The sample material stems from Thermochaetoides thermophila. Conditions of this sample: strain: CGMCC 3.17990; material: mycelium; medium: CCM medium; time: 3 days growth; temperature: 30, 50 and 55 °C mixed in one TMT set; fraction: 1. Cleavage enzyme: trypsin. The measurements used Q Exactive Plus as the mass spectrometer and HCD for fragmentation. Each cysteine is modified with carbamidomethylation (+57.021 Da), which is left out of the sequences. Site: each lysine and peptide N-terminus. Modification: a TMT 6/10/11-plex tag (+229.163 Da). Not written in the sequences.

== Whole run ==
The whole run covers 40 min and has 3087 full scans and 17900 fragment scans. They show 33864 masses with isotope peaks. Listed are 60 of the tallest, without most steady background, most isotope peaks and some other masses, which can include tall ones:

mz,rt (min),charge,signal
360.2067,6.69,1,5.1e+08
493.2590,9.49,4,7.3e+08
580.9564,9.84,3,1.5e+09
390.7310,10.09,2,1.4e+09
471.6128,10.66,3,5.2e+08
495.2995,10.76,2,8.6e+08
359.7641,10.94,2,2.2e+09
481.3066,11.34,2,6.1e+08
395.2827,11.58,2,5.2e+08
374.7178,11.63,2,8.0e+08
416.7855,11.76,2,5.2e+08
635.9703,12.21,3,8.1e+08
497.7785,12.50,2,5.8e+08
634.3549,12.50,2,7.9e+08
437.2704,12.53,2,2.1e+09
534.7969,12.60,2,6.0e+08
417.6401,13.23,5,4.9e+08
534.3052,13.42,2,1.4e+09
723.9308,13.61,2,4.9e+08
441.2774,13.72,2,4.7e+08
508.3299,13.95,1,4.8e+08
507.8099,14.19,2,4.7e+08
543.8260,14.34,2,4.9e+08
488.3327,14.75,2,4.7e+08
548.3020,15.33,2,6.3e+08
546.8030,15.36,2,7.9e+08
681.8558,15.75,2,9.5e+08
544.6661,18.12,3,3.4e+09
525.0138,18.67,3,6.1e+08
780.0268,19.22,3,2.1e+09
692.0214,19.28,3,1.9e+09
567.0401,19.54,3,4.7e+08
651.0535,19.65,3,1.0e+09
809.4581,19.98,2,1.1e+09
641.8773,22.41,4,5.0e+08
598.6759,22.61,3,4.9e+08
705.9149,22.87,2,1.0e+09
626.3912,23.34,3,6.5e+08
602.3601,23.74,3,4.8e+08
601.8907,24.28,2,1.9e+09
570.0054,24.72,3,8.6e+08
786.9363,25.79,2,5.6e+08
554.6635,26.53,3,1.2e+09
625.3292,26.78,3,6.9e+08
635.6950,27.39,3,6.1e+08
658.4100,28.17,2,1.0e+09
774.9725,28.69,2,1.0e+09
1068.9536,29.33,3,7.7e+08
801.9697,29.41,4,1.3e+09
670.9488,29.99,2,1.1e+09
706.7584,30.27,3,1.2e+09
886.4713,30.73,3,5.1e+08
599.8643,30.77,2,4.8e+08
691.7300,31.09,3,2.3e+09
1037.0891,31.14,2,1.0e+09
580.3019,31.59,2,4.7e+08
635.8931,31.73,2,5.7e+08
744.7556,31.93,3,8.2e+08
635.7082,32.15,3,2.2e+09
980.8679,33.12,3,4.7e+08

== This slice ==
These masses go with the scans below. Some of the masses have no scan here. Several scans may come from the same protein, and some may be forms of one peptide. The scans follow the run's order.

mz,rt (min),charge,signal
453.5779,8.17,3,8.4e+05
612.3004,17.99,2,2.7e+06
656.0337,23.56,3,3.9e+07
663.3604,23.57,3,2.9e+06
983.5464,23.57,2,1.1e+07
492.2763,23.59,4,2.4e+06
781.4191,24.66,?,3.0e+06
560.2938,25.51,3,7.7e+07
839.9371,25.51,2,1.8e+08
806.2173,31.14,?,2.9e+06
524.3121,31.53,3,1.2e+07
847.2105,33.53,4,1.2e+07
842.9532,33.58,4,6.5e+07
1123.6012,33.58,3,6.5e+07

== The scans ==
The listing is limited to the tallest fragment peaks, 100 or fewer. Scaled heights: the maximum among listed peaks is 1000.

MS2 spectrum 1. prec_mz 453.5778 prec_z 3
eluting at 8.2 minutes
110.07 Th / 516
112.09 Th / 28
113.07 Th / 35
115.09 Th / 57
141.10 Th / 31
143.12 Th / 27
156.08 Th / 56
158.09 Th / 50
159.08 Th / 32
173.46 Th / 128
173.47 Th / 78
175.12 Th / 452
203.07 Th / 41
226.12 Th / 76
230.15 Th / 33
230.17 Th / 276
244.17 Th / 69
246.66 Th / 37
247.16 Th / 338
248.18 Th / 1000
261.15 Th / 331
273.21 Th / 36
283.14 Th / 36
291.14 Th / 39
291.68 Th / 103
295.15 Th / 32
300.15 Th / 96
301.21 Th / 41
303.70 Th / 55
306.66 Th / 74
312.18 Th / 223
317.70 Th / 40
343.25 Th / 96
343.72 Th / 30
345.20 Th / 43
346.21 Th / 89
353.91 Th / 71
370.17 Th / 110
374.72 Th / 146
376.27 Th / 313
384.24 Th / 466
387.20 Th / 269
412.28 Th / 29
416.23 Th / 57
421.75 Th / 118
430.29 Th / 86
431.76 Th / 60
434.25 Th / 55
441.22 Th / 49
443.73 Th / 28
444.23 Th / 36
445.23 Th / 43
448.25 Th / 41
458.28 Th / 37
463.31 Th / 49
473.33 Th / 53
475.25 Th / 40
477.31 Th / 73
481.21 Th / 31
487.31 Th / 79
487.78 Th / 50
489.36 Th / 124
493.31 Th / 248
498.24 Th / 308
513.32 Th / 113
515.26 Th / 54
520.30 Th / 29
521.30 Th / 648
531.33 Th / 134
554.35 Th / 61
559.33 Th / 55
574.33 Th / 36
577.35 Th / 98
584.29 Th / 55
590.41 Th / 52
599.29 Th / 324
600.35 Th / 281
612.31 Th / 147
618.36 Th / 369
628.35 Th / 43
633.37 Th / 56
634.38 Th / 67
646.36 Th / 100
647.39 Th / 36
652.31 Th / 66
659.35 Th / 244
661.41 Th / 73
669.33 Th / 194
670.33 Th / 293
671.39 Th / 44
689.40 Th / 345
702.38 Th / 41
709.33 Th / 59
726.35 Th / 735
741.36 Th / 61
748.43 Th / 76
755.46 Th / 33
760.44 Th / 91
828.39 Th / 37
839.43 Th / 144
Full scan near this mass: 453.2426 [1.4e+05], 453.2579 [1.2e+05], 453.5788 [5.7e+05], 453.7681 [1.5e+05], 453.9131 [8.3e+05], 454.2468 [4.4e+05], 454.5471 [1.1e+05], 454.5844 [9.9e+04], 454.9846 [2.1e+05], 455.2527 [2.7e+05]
Labelled peaks:
ion	m/z
y1 +R	175.12
y2 +H	312.18
y3 +Q(deam)	441.22
y4 +G	498.24
y5 +T	599.29
y5 2+	300.15
y6 +A	670.33
y7 +A	741.36
y8 +S	828.39
b1 +I	343.25
b2 +S	430.29
b3 +T	531.33
b4 +S	618.36
b5 +A	689.40
b6 +A	760.44
y1-NH3	158.09
y2-NH3	295.15
y4-NH3	481.21
y5-H2O 2+	291.14
y6-H2O	652.31
b2-H2O	412.28
b3-H2O	513.32
b4-H2O	600.35
b5-H2O	671.39
a5	661.41
imm H	110.07
imm R-NH3	112.09
whole tag	230.17
Suggested sequence: ISTSAATGQ(deam)HR (confident)
From: Putative woronin body protein (CTHT_0014000, G0S1L2, Chaetomium thermophilum)

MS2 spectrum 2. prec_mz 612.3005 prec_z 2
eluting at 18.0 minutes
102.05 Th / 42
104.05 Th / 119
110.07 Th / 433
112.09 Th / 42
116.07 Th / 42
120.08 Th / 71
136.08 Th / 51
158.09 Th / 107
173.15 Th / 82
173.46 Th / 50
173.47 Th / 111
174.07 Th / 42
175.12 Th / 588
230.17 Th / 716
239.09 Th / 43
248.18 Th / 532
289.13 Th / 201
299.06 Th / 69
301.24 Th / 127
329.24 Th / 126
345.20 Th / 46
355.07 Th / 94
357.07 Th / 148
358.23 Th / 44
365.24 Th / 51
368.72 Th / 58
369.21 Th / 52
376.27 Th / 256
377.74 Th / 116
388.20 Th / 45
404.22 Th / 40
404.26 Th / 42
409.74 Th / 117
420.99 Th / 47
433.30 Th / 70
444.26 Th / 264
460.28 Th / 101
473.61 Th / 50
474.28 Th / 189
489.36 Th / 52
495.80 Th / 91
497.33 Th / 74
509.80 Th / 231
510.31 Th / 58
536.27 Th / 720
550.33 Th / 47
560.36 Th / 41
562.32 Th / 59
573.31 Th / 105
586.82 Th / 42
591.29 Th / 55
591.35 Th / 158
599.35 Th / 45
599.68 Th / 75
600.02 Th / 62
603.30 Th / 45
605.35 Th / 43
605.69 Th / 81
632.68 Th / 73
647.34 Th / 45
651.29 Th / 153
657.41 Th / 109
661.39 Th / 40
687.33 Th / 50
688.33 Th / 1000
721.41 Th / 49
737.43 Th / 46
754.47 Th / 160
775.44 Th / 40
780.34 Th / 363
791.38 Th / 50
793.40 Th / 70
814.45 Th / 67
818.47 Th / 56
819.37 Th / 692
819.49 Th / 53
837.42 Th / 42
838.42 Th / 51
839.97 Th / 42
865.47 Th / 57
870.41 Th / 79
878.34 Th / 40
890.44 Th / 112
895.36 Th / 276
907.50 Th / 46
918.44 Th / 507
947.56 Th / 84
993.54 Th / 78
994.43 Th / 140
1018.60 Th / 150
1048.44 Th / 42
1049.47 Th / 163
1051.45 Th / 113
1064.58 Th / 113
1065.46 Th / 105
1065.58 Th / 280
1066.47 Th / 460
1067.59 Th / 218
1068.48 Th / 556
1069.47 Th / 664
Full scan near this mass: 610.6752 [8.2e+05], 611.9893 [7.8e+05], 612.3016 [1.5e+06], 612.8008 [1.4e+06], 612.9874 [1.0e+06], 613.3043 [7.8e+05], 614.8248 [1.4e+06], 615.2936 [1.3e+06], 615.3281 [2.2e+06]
Labelled peaks:
ion	m/z
y1 +R	175.12
y4 +MVM	536.27
y5 +D	651.29
y6 +E	780.34
y7 +D	895.36
b1 +V	329.24
b2 +D	444.26
b3 +E	573.31
b4 +D	688.33
b5 +M	819.37
b6 +V	918.44
y1-NH3	158.09
y2-NH3	289.13
y3-NH3	388.20
y7-NH3	878.34
a1	301.24
a5	791.38
parent-H2O 2+	603.30
imm E	102.05
imm M	104.05
imm R-NH3	112.09
whole tag	230.17
Suggested sequence: VDEDMVMR (confident)
From: Putative exosome complex protein (CTHT_0045080, G0S9A0, Chaetomium thermophilum)

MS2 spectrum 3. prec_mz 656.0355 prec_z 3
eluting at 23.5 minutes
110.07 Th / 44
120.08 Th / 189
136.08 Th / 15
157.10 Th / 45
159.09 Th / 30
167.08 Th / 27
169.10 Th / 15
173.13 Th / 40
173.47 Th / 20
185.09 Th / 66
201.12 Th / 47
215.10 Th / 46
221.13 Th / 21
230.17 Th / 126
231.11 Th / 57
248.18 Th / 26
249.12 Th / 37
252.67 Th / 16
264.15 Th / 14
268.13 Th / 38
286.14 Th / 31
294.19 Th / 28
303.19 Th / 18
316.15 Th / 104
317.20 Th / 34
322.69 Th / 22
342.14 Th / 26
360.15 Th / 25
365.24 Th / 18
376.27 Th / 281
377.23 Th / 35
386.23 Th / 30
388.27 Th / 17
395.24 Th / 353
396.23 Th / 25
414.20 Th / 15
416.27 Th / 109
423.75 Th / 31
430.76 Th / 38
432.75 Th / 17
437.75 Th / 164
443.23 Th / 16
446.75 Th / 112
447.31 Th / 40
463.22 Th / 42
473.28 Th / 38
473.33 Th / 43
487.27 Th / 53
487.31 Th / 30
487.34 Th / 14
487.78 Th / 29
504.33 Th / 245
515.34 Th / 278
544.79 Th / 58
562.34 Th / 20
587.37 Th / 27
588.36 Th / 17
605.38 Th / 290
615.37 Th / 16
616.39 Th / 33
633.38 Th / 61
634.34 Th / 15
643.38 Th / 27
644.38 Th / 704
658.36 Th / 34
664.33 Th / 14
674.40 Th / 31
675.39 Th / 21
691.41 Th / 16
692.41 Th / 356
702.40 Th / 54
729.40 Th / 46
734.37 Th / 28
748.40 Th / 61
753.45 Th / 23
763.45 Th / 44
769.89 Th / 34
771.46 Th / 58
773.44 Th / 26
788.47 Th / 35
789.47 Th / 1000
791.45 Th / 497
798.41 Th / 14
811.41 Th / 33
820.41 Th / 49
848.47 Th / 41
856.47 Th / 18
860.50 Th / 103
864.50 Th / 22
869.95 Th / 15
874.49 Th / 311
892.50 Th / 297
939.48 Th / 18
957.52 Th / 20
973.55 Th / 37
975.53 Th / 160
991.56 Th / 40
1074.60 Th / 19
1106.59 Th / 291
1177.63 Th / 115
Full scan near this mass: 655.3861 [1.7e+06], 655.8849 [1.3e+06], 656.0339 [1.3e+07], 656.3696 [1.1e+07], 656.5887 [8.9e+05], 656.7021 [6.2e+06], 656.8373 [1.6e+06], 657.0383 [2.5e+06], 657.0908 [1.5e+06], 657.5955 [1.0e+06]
Labelled peaks:
ion	m/z
y1 +K	376.27
y2 +Q	504.33
y2 2+	252.67
y3 +T	605.38
y3 2+	303.19
y4 +S	692.41
y5 +P	789.47
y5 2+	395.24
y6 +A	860.50
y6 2+	430.76
y7 +D	975.53
y8 +V	1074.60
b1 +S	317.20
b2 +V	416.27
b3 +V	515.34
b4 +E	644.38
b5 +F	791.45
b6 +T	892.50
b7 +V	991.56
b8 +D	1106.59
b9 +A	1177.63
y2-NH3	487.31
y3-H2O	587.37
y3-NH3	588.36
y3-H2O 2+	294.19
y4-H2O	674.40
y4-NH3	675.39
y5-H2O	771.46
y5-H2O 2+	386.23
y7-H2O	957.52
b5-H2O	773.44
b6-H2O	874.49
b7-H2O	973.55
a2	388.27
a3	487.34
a4	616.39
a5	763.45
a6	864.50
internal PS-CO	157.10
internal PS-H2O	167.08
internal AP	169.10
internal TV-CO	173.13
internal PS	185.09
internal TV	201.12
internal VD	215.10
internal FT-CO	221.13
internal FT-H2O	231.11
internal FT	249.12
internal VDA	286.14
internal TVD	316.15
internal PSTQ	414.20
internal FTVD	463.22
imm F	120.08
whole tag	230.17
Suggested sequence: SVVEFTVDAPSTQK (confident)
From: Putative woronin body protein (CTHT_0014000, G0S1L2, Chaetomium thermophilum)

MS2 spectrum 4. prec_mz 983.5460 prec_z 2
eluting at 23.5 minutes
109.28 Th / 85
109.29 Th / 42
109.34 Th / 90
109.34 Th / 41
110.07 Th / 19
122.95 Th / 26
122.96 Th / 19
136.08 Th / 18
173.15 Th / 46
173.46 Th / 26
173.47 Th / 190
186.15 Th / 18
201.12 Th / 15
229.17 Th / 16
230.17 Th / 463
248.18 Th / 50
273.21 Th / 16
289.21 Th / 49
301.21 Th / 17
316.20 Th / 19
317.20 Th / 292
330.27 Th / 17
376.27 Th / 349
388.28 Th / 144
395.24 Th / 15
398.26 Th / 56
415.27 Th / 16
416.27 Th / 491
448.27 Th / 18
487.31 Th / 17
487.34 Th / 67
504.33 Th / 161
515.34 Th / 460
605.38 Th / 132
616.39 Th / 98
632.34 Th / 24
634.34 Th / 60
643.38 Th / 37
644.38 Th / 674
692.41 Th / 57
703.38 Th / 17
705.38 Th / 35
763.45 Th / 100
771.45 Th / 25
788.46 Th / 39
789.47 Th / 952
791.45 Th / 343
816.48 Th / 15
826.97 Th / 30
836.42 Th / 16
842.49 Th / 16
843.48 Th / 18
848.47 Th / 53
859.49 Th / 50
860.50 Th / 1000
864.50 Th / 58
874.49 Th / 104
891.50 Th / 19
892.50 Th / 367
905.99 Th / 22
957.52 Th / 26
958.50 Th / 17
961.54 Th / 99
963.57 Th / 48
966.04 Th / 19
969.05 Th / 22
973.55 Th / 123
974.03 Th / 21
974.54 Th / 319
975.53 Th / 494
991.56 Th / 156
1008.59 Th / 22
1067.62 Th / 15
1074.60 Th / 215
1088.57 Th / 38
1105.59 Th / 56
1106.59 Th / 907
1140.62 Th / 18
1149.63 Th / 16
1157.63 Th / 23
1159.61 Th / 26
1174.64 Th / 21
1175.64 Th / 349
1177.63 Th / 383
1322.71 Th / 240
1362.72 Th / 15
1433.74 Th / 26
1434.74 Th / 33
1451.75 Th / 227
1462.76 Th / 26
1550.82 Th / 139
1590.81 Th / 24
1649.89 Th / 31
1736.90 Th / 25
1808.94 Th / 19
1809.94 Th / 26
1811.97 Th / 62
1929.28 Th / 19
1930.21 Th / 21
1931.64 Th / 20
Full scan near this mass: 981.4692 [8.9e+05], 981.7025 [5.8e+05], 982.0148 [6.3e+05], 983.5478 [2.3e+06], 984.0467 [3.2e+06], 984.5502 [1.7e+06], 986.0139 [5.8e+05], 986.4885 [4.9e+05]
Same neutral mass as scan 3, in a different charge state and at about the same time. The peaks in common include scan 3's y1, y2, y3, y4, y5, y6, y7 and y8.
Labelled peaks:
ion	m/z
y1 +K	376.27
y2 +Q	504.33
y3 +T	605.38
y4 +S	692.41
y5 +P	789.47
y6 +A	860.50
y7 +D	975.53
y8 +V	1074.60
y9 +T	1175.64
y10 +F	1322.71
y11 +E	1451.75
y12 +V	1550.82
y13 +V	1649.89
b1 +S	317.20
b2 +V	416.27
b3 +V	515.34
b4 +E	644.38
b5 +F	791.45
b6 +T	892.50
b7 +V	991.56
b8 +D	1106.59
b9 +A	1177.63
b12 +PST	1462.76
b13 +Q	1590.81
y2-NH3	487.31
y5-H2O	771.45
y6-H2O	842.49
y6-NH3	843.48
y7-H2O	957.52
y7-NH3	958.50
y9-H2O	1157.63
y11-H2O	1433.74
b2-H2O	398.26
b6-H2O	874.49
b7-H2O	973.55
b8-H2O	1088.57
a1	289.21
a2	388.28
a3	487.34
a4	616.39
a5	763.45
a6	864.50
a7	963.57
a9	1149.63
parent-H2O 2+	974.54
internal TV	201.12
whole tag	230.17
y11-H2O isotope	1434.74
Suggested sequence: SVVEFTVDAPSTQK (confident)
From: Putative woronin body protein (CTHT_0014000, G0S1L2, Chaetomium thermophilum)

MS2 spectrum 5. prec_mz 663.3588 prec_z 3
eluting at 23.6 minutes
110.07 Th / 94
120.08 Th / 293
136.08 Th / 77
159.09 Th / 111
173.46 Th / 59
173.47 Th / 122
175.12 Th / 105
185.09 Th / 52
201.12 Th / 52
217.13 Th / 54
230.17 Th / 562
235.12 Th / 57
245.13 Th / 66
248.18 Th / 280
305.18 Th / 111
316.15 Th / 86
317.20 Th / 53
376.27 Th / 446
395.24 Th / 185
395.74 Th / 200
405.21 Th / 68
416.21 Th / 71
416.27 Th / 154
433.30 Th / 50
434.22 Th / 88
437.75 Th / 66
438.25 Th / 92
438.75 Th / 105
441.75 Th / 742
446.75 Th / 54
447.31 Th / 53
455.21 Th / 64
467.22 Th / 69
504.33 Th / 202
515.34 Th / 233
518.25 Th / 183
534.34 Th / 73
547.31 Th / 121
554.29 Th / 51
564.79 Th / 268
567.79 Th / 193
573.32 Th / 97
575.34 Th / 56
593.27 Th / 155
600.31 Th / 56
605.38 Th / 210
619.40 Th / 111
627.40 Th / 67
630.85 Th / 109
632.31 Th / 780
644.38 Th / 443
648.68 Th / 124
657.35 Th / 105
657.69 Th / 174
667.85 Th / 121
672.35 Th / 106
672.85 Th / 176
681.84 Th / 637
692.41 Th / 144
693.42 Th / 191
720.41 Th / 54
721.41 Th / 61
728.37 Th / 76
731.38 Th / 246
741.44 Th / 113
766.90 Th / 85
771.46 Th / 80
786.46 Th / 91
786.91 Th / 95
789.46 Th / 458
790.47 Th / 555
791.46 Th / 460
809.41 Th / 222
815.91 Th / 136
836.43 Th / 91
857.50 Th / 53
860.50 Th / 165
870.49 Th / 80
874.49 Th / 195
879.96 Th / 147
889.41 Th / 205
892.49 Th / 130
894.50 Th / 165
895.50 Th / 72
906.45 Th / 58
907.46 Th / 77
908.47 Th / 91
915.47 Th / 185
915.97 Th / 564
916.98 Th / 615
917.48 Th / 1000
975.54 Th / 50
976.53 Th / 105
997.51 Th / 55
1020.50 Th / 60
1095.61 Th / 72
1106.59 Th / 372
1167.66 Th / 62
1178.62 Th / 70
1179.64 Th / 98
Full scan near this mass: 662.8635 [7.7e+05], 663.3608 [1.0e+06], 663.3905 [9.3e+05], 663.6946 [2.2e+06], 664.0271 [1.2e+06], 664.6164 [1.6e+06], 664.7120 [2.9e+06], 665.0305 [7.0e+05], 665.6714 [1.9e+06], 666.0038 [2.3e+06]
Relative to scan 3, the neutral mass is about 21.97 Da heavier. The peaks in common include scan 3's b6, y1, y2, y3, y4, y5, y5 2+ and y6. Moved by the same mass: scan 3's y7 to 997.51.
Labelled peaks:
ion	m/z
y1 +K	376.27
y2 +Q	504.33
y3 +T	605.38
y4 +S	692.41
y5 +P	789.46
y5 2+	395.24
y6 +A	860.50
y7 +D(na)	997.51
y10 2+ +FTV	672.85
y12 2+ +VE	786.91
y13 2+ +V	836.43
b1 +S	317.20
b2 +V	416.27
b3 +V	515.34
b4 +E	644.38
b6 +FT	892.49
y5-H2O	771.46
y11-H2O 2+	728.37
b6-H2O	874.49
parent-H2O 3+	657.35
imm F	120.08
whole tag	230.17
Suggested sequence: SVVEFTVDAPSTQK and a sodium ion in place of a proton (+21.982 Da), position not fixed by the fragments (probable)
From: Putative woronin body protein (CTHT_0014000, G0S1L2, Chaetomium thermophilum)

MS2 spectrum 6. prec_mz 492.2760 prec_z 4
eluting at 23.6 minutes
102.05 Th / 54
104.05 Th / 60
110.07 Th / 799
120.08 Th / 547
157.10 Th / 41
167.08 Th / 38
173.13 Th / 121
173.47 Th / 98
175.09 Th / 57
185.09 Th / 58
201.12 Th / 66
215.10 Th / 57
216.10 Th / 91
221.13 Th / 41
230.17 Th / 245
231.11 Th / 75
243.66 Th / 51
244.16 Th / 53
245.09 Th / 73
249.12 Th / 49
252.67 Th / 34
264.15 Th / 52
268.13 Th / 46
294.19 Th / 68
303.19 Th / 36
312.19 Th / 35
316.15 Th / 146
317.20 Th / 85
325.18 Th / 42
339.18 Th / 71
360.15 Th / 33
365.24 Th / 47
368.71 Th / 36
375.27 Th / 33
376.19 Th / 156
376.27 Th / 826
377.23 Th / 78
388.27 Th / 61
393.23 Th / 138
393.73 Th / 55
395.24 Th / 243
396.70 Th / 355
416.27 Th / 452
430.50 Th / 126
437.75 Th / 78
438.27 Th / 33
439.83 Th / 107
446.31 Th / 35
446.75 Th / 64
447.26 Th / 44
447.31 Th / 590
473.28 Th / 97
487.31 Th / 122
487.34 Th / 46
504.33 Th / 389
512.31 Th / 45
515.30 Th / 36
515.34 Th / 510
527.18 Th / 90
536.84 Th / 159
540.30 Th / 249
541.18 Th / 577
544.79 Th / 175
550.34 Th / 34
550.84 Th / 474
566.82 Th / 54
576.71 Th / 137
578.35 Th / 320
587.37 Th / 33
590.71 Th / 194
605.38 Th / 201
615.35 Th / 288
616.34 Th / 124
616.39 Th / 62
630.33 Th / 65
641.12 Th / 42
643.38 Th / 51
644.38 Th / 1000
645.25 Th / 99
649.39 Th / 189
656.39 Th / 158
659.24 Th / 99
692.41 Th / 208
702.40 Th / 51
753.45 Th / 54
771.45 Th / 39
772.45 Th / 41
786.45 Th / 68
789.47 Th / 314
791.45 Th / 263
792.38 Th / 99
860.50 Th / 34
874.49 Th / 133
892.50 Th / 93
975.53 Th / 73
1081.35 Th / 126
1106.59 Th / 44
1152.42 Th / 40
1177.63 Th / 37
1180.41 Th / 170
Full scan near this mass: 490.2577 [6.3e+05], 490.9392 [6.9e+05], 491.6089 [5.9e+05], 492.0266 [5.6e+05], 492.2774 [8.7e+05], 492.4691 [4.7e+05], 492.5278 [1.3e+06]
Same neutral mass as scan 4, in a different charge state and at about the same time. The peaks in common include that scan's b9, y1, y2, y3, y4, y5, y6 and y7.
Labelled peaks:
ion	m/z
y1 +K	376.27
y2 +Q	504.33
y2 2+	252.67
y3 +T	605.38
y3 2+	303.19
y4 +S	692.41
y5 +P	789.47
y5 2+	395.24
y6 +A	860.50
y7 +D	975.53
b1 +S	317.20
b2 +V	416.27
b3 +V	515.34
b4 +E	644.38
b5 +F	791.45
b6 +T	892.50
b8 +VD	1106.59
b9 +A	1177.63
y2-NH3	487.31
y2-NH3 2+	244.16
y3-H2O	587.37
y3-H2O 2+	294.19
y5-H2O	771.45
y5-NH3	772.45
b6-H2O	874.49
a2	388.27
a3	487.34
internal PS-CO	157.10
internal PS-H2O	167.08
internal TV-CO	173.13
internal PS	185.09
internal TV	201.12
internal VD	215.10
internal FT-CO	221.13
internal FT-H2O	231.11
internal FT	249.12
internal TVD	316.15
internal VEF	376.19
imm E	102.05
imm F	120.08
whole tag	230.17
Suggested sequence: SVVEFTVDAPSTQK (confident)
From: Putative woronin body protein (CTHT_0014000, G0S1L2, Chaetomium thermophilum)

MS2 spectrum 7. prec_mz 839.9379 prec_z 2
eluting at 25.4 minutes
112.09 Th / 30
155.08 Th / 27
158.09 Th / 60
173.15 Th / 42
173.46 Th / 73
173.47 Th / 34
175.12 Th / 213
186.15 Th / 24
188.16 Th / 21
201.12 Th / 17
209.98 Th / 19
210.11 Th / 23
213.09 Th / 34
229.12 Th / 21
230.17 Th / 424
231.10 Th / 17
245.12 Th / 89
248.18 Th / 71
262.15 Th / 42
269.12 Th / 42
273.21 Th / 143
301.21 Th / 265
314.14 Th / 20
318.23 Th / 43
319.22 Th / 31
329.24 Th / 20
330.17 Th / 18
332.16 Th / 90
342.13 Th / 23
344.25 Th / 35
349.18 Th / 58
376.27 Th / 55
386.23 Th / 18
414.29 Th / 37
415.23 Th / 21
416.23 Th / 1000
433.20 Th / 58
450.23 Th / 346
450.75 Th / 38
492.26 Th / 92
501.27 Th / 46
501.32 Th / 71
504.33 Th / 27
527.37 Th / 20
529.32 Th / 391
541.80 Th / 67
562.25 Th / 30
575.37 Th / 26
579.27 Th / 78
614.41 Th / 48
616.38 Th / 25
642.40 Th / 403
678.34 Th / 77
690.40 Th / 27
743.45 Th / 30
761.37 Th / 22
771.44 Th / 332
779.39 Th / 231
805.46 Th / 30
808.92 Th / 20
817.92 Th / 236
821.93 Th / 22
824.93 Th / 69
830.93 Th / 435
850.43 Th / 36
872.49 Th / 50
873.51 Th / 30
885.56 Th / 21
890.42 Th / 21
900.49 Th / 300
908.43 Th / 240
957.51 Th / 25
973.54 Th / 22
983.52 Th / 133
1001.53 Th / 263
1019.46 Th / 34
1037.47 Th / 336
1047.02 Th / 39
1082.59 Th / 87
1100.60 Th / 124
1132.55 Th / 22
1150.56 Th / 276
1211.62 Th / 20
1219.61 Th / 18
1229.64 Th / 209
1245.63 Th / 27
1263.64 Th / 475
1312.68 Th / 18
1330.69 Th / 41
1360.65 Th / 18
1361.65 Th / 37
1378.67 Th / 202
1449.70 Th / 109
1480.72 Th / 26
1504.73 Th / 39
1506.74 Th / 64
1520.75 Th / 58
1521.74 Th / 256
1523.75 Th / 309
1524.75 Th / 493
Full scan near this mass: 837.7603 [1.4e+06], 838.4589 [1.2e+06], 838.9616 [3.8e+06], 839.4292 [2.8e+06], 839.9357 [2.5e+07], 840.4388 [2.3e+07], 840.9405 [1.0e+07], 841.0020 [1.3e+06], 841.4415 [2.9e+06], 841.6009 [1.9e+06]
Labelled peaks:
ion	m/z
y1 +R	175.12
y2 +S	262.15
y3 +S	349.18
y4 +T	450.23
y5 +E	579.27
y6 +V	678.34
y7 +T	779.39
y8 +E	908.43
y9 +E	1037.47
y10 +I	1150.56
y11 +L	1263.64
y12 +D	1378.67
b1 +A	301.21
b2 +D	416.23
b3 +L	529.32
b4 +I	642.40
b5 +E	771.44
b6 +E	900.49
b7 +T	1001.53
b8 +V	1100.60
b9 +E	1229.64
b10 +T	1330.69
y1-NH3	158.09
y2-NH3	245.12
y3-NH3	332.16
y4-NH3	433.20
y5-NH3	562.25
y7-H2O	761.37
y8-H2O	890.42
y9-H2O	1019.46
y10-H2O	1132.55
y11-H2O	1245.63
y12-H2O	1360.65
y12-NH3	1361.65
b7-H2O	983.52
b8-H2O	1082.59
b10-H2O	1312.68
a1	273.21
a3	501.32
a4	614.41
a5	743.45
a6	872.49
a7	973.54
parent-H2O 2+	830.93
internal TV	201.12
internal ET-H2O	213.09
internal DL	229.12
internal ET	231.10
internal ETV	330.17
imm R-NH3	112.09
whole tag	230.17
Suggested sequence: ADLIEETVETSSR (confident)
From: Putative woronin body protein (CTHT_0014000, G0S1L2, Chaetomium thermophilum)

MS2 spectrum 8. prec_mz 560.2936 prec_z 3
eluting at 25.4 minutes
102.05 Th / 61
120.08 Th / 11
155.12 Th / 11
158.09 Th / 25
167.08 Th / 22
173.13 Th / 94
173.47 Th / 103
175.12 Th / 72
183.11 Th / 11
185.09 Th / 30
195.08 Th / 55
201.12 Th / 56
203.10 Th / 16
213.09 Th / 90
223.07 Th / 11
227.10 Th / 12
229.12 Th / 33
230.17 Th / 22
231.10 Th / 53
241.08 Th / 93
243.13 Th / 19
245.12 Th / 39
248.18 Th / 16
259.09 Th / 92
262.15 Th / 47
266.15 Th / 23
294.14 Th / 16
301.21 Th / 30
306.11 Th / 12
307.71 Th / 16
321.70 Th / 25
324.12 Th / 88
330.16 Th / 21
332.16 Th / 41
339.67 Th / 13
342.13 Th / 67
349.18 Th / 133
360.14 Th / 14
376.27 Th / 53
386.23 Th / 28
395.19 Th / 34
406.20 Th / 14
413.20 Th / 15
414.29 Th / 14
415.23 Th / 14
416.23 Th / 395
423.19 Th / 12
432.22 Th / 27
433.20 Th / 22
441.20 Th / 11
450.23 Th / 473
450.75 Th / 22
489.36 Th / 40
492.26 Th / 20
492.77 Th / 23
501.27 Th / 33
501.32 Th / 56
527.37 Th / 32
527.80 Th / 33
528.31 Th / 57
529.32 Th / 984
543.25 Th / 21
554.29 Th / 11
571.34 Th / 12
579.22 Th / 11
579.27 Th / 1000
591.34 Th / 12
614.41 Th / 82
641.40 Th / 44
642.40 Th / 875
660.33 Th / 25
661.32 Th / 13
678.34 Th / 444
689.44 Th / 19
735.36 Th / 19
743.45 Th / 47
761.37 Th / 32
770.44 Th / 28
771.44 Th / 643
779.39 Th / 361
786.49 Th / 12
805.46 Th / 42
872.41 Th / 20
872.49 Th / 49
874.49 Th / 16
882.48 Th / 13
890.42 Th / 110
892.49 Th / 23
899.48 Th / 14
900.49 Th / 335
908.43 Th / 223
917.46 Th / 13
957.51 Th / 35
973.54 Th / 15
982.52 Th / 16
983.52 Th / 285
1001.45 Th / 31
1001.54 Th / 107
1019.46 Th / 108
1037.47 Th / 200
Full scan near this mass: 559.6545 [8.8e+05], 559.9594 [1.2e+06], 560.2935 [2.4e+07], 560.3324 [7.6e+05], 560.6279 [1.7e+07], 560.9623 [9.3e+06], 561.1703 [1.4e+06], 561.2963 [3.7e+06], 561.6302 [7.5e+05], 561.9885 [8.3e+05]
The same neutral mass as scan 7, at another charge and at about the same time. Recurring here: scan 7's y2, y3, y4, y5, y6, y7, y8 and y9.
Labelled peaks:
ion	m/z
y1 +R	175.12
y2 +S	262.15
y3 +S	349.18
y4 +T	450.23
y5 +E	579.27
y6 +V	678.34
y6 2+	339.67
y7 +T	779.39
y8 +E	908.43
y9 +E	1037.47
b1 +A	301.21
b2 +D	416.23
b3 +L	529.32
b4 +I	642.40
b5 +E	771.44
b6 +E	900.49
y1-NH3	158.09
y2-NH3	245.12
y3-NH3	332.16
y4-H2O	432.22
y4-NH3	433.20
y6-H2O	660.33
y7-H2O	761.37
y8-H2O	890.42
y9-H2O	1019.46
b6-H2O	882.48
b7-H2O	983.52
a3	501.32
a4	614.41
a5	743.45
a6	872.49
parent-H2O 3+	554.29
internal TV-CO	173.13
internal TV-H2O	183.11
internal TV	201.12
internal ET-CO	203.10
internal ET-H2O	213.09
internal DL	229.12
internal ET	231.10
internal EE-H2O	241.08
internal IE	243.13
internal EE	259.09
internal ETV	330.16
internal EET-H2O	342.13
internal EET	360.14
imm E	102.05
whole tag	230.17
Suggested sequence: ADLIEETVETSSR (confident)
From: Putative woronin body protein (CTHT_0014000, G0S1L2, Chaetomium thermophilum)

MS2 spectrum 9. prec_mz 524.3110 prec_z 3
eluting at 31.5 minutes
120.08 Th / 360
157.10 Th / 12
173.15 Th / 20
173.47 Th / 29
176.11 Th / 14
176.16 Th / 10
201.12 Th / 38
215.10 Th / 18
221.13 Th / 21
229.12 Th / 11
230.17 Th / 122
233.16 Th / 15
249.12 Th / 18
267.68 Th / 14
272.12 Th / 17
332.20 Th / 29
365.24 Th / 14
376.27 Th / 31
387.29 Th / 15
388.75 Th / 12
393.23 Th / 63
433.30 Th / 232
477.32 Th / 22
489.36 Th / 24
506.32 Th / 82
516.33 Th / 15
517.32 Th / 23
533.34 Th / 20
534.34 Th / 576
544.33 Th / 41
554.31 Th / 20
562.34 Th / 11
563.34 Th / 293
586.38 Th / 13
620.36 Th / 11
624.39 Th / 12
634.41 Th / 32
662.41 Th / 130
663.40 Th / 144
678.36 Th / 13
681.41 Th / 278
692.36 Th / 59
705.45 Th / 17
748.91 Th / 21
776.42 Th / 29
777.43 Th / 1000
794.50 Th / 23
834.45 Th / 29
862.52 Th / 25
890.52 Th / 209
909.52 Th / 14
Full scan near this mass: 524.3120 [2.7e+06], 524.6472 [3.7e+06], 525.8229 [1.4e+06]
Labelled peaks: nothing assigned
Suggested sequence: unidentified

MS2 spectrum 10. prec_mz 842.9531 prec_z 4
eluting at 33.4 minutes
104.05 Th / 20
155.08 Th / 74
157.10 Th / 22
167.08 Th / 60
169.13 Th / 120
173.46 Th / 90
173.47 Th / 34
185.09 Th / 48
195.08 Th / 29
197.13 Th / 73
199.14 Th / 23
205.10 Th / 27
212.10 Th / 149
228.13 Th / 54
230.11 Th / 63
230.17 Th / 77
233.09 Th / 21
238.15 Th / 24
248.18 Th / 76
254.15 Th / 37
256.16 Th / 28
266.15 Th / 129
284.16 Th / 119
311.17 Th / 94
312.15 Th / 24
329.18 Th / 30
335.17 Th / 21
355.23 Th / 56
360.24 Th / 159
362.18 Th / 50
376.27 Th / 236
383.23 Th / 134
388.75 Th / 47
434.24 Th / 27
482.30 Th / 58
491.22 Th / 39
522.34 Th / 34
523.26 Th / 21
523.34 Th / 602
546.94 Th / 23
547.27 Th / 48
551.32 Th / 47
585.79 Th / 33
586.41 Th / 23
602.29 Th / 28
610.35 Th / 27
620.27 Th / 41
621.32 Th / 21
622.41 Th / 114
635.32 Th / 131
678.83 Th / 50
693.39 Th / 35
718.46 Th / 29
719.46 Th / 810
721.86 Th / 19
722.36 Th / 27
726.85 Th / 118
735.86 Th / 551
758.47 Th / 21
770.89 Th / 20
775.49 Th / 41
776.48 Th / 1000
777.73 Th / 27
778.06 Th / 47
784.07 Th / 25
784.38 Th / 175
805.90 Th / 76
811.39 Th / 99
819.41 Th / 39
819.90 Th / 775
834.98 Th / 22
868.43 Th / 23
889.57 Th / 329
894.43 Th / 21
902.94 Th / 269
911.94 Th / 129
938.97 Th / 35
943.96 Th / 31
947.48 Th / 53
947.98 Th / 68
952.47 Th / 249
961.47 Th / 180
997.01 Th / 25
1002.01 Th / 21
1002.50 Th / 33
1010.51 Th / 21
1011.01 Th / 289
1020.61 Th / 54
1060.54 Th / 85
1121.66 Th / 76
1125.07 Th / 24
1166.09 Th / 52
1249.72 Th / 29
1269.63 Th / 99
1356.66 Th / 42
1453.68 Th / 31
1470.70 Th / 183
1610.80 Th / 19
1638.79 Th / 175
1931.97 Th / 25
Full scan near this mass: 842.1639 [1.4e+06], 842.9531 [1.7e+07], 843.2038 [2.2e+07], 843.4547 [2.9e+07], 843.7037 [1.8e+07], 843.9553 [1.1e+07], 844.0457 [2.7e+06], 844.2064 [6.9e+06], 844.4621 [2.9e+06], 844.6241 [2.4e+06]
Labelled peaks:
ion	m/z
y1 +K	376.27
y2 +F	523.34
y3 +V	622.41
y4 +P	719.46
y4 2+	360.24
y5 +G	776.48
y5 2+	388.75
y6 +L	889.57
y7 +M	1020.61
y8 +T	1121.66
y9 +Q	1249.72
b8 2+	585.79
b9 +V	1269.63
b9 2+	635.32
b10 +S	1356.66
b10 2+	678.83
b11 +N	1470.70
b11 2+	735.86
b12 2+ +P	784.38
b13 +A	1638.79
b13 2+	819.90
b14 2+ +P	868.43
b15 2+ +S	911.94
b16 2+ +V	961.47
b17 2+ +V	1011.01
b18 2+ +V	1060.54
b11-NH3	1453.68
b11-H2O 2+	726.85
b13-NH3 2+	811.39
b15-H2O 2+	902.94
b16-H2O 2+	952.47
b17-H2O 2+	1002.01
b17-NH3 2+	1002.50
b20-H2O 2+	1166.09
a13	1610.80
internal GP	155.08
internal PS-CO	157.10
internal PS-H2O	167.08
internal PV-CO	169.13
internal PS	185.09
internal PV	197.13
internal VV	199.14
internal TM-CO	205.10
internal NP	212.10
internal VQ	228.13
internal QT	230.11
internal TM	233.09
internal GPV	254.15
internal PAP	266.15
internal PSV	284.16
internal VQT-H2O	311.17
internal VQT	329.18
internal PSVV	383.23
internal PSVVV	482.30
internal PAPSVV	551.32
internal PSVVVQ	610.35
imm M	104.05
whole tag	230.17
Suggested sequence: Q(-nh3)LHEESSFVSNPAPSVVVQTMLGPVFK (likely)
From: Putative woronin body protein (CTHT_0014000, G0S1L2, Chaetomium thermophilum), if the peptide is right

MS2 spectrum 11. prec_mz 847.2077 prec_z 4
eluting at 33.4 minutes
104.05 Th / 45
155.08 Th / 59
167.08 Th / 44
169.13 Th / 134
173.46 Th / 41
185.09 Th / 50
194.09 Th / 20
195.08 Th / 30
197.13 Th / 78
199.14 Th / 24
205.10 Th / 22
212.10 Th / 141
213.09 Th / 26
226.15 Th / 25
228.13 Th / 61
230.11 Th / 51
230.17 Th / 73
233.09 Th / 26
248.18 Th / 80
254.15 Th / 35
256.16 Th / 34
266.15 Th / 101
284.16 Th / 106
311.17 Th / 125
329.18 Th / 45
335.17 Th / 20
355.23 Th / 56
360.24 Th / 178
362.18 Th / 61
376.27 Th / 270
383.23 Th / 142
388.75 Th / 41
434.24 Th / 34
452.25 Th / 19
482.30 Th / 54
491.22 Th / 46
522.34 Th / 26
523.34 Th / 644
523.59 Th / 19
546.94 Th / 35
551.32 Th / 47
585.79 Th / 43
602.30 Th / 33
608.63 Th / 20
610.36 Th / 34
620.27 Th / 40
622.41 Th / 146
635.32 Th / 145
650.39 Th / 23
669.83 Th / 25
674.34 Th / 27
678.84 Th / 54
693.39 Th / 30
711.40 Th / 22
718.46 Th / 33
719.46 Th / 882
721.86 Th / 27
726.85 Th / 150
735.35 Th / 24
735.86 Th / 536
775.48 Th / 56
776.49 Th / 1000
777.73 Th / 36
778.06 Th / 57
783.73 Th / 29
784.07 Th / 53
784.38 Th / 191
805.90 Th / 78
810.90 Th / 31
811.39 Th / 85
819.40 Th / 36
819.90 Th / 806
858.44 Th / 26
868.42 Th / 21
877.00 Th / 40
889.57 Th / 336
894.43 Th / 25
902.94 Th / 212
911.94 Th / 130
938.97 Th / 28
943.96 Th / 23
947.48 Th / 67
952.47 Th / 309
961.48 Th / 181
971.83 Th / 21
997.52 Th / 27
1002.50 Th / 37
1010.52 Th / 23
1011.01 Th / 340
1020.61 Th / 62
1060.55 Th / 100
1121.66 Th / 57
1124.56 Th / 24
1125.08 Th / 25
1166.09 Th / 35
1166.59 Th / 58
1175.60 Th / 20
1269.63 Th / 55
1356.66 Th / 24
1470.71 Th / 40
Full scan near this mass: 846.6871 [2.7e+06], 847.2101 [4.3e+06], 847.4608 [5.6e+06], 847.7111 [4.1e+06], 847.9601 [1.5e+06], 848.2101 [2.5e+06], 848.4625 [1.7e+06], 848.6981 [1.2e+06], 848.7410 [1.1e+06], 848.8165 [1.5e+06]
Labelled peaks:
ion	m/z
y1 +K	376.27
y2 +F	523.34
y3 +V	622.41
y4 +P	719.46
y4 2+	360.24
y5 +G	776.49
y5 2+	388.75
y6 +L	889.57
y7 +M	1020.61
y8 +T	1121.66
b8-NH3 2+	585.79
b9-NH3	1269.63
b9-NH3 2+	635.32
b10-NH3	1356.66
b10-NH3 2+	678.84
b11-NH3	1470.71
b11-NH3 2+	735.86
b12-NH3 2+	784.38
b13-NH3 2+	819.90
b14-NH3 2+	868.42
b15-NH3 2+	911.94
b16-NH3 2+	961.48
b17-H2O 2+	1010.52
b17-NH3 2+	1011.01
b18-NH3 2+	1060.55
internal GP	155.08
internal PS-H2O	167.08
internal PV-CO	169.13
internal PS	185.09
internal PV	197.13
internal VV	199.14
internal TM-CO	205.10
internal NP	212.10
internal VQ	228.13
internal QT	230.11
internal TM	233.09
internal GPV	254.15
internal PAP	266.15
internal PSV	284.16
internal VQT-H2O	311.17
internal VQT	329.18
internal PSVV	383.23
internal PAPSV	452.25
internal PSVVV	482.30
internal PAPSVV	551.32
internal PSVVVQ	610.36
imm M	104.05
whole tag	230.17
Suggested sequence: QLHEESSFVSNPAPSVVVQTMLGPVFK (probable)
From: Putative woronin body protein (CTHT_0014000, G0S1L2, Chaetomium thermophilum)

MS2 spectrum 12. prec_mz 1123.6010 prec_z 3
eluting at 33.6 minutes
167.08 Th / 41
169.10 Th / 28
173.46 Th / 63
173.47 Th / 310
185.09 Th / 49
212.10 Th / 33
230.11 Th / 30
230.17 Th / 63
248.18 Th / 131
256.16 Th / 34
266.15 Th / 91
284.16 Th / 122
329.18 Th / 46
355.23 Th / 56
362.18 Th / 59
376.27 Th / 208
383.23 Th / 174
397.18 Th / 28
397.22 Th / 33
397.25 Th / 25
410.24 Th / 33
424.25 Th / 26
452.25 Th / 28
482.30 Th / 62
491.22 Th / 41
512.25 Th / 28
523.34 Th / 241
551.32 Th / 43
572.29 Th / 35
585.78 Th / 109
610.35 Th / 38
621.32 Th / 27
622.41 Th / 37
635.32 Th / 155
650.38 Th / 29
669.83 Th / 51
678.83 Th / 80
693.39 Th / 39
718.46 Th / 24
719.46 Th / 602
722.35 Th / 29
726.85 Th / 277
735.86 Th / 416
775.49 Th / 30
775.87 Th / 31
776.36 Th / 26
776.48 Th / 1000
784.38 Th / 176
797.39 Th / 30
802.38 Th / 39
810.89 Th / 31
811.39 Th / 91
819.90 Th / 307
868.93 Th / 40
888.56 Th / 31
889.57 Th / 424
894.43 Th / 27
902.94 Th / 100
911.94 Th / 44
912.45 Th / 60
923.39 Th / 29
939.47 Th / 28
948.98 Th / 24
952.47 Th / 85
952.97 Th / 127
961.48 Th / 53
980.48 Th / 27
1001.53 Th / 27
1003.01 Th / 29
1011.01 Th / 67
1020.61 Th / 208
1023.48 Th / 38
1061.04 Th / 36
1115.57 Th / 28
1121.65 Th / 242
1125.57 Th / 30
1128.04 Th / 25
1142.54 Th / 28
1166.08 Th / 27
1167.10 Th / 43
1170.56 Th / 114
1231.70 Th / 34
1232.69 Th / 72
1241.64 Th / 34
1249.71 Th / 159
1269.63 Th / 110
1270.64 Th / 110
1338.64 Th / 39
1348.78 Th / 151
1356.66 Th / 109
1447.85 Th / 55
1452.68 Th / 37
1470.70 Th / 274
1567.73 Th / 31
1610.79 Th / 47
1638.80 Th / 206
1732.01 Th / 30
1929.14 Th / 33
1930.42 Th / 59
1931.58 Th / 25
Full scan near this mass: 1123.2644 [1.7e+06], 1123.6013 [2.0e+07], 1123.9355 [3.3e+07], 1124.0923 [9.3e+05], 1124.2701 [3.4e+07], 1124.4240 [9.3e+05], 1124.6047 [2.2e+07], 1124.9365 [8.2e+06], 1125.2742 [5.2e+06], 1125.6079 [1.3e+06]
Relative to scan 11, the neutral mass is about 17.02 Da lighter. Recurring here: scan 11's y1, y2, y3, y4, y5, y6, y7 and y8.
Labelled peaks:
ion	m/z
y1 +K	376.27
y2 +F	523.34
y3 +V	622.41
y4 +P	719.46
y5 +G	776.48
y6 +L	889.57
y7 +M	1020.61
y8 +T	1121.65
y9 +Q	1249.71
y10 +V	1348.78
y11 +V	1447.85
b7	1023.48
b7 2+	512.25
b8 +F	1170.56
b8 2+	585.78
b9 +V	1269.63
b9 2+	635.32
b10 +S	1356.66
b10 2+	678.83
b11 +N	1470.70
b11 2+	735.86
b12 2+ +P	784.38
b13 +A	1638.80
b13 2+	819.90
b15 2+ +PS	911.94
b16 2+ +V	961.48
b17 2+ +V	1011.01
y9-H2O	1231.70
y9-NH3	1232.69
b10-H2O 2+	669.83
b11-H2O 2+	726.85
b12-NH3 2+	775.87
b13-H2O 2+	810.89
b13-NH3 2+	811.39
b15-H2O 2+	902.94
b16-H2O 2+	952.47
b16-NH3 2+	952.97
b19-H2O 2+	1115.57
b20-H2O 2+	1166.08
a9	1241.64
a13	1610.79
internal PS-H2O	167.08
internal PA	169.10
internal PS	185.09
internal NP	212.10
internal QT	230.11
internal PAP	266.15
internal PSV	284.16
internal VQT	329.18
internal PSVV	383.23
internal PAPSV	452.25
internal PSVVV	482.30
internal PAPSVV	551.32
internal PSVVVQ	610.35
whole tag	230.17
b15 2+ isotope	912.45
b9 isotope	1270.64
Suggested sequence: Q(-nh3)LHEESSFVSNPAPSVVVQTMLGPVFK (likely)
From: Putative woronin body protein (CTHT_0014000, G0S1L2, Chaetomium thermophilum), if the peptide is right

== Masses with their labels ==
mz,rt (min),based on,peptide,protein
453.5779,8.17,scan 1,ISTSAATGQ(deam)HR,Putative woronin body protein (G0S1L2)
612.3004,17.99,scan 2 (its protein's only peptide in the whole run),VDEDMVMR,Putative exosome complex protein (G0S9A0) (rests on one peptide)
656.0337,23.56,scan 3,SVVEFTVDAPSTQK,Putative woronin body protein (G0S1L2)
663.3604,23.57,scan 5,SVVEFTVDAPSTQK with a sodium ion in place of a proton (+21.982 Da) (unlocalised),Putative woronin body protein (G0S1L2)
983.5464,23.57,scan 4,SVVEFTVDAPSTQK,Putative woronin body protein (G0S1L2)
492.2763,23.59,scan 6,SVVEFTVDAPSTQK,Putative woronin body protein (G0S1L2)
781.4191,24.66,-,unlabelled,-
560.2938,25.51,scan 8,ADLIEETVETSSR,Putative woronin body protein (G0S1L2)
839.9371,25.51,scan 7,ADLIEETVETSSR,Putative woronin body protein (G0S1L2)
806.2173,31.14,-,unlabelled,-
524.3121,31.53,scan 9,unlabelled,-
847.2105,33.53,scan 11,QLHEESSFVSNPAPSVVVQTMLGPVFK,Putative woronin body protein (G0S1L2)
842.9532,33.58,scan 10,Q(-nh3)LHEESSFVSNPAPSVVVQTMLGPVFK (uncertain),"Putative woronin body protein (G0S1L2), if the peptide is right"
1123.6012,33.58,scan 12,Q(-nh3)LHEESSFVSNPAPSVVVQTMLGPVFK (uncertain),"Putative woronin body protein (G0S1L2), if the peptide is right"

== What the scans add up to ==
- Scans 1, 3, 4, 5, 6, 7, 8 and 11: 4 peptides of Putative woronin body protein (CTHT_0014000, G0S1L2, Chaetomium thermophilum). These scans cover residues 264-277, 305-317, 408-418 and 428-454 of its 527 residues. Scans 10 and 12 may belong here too.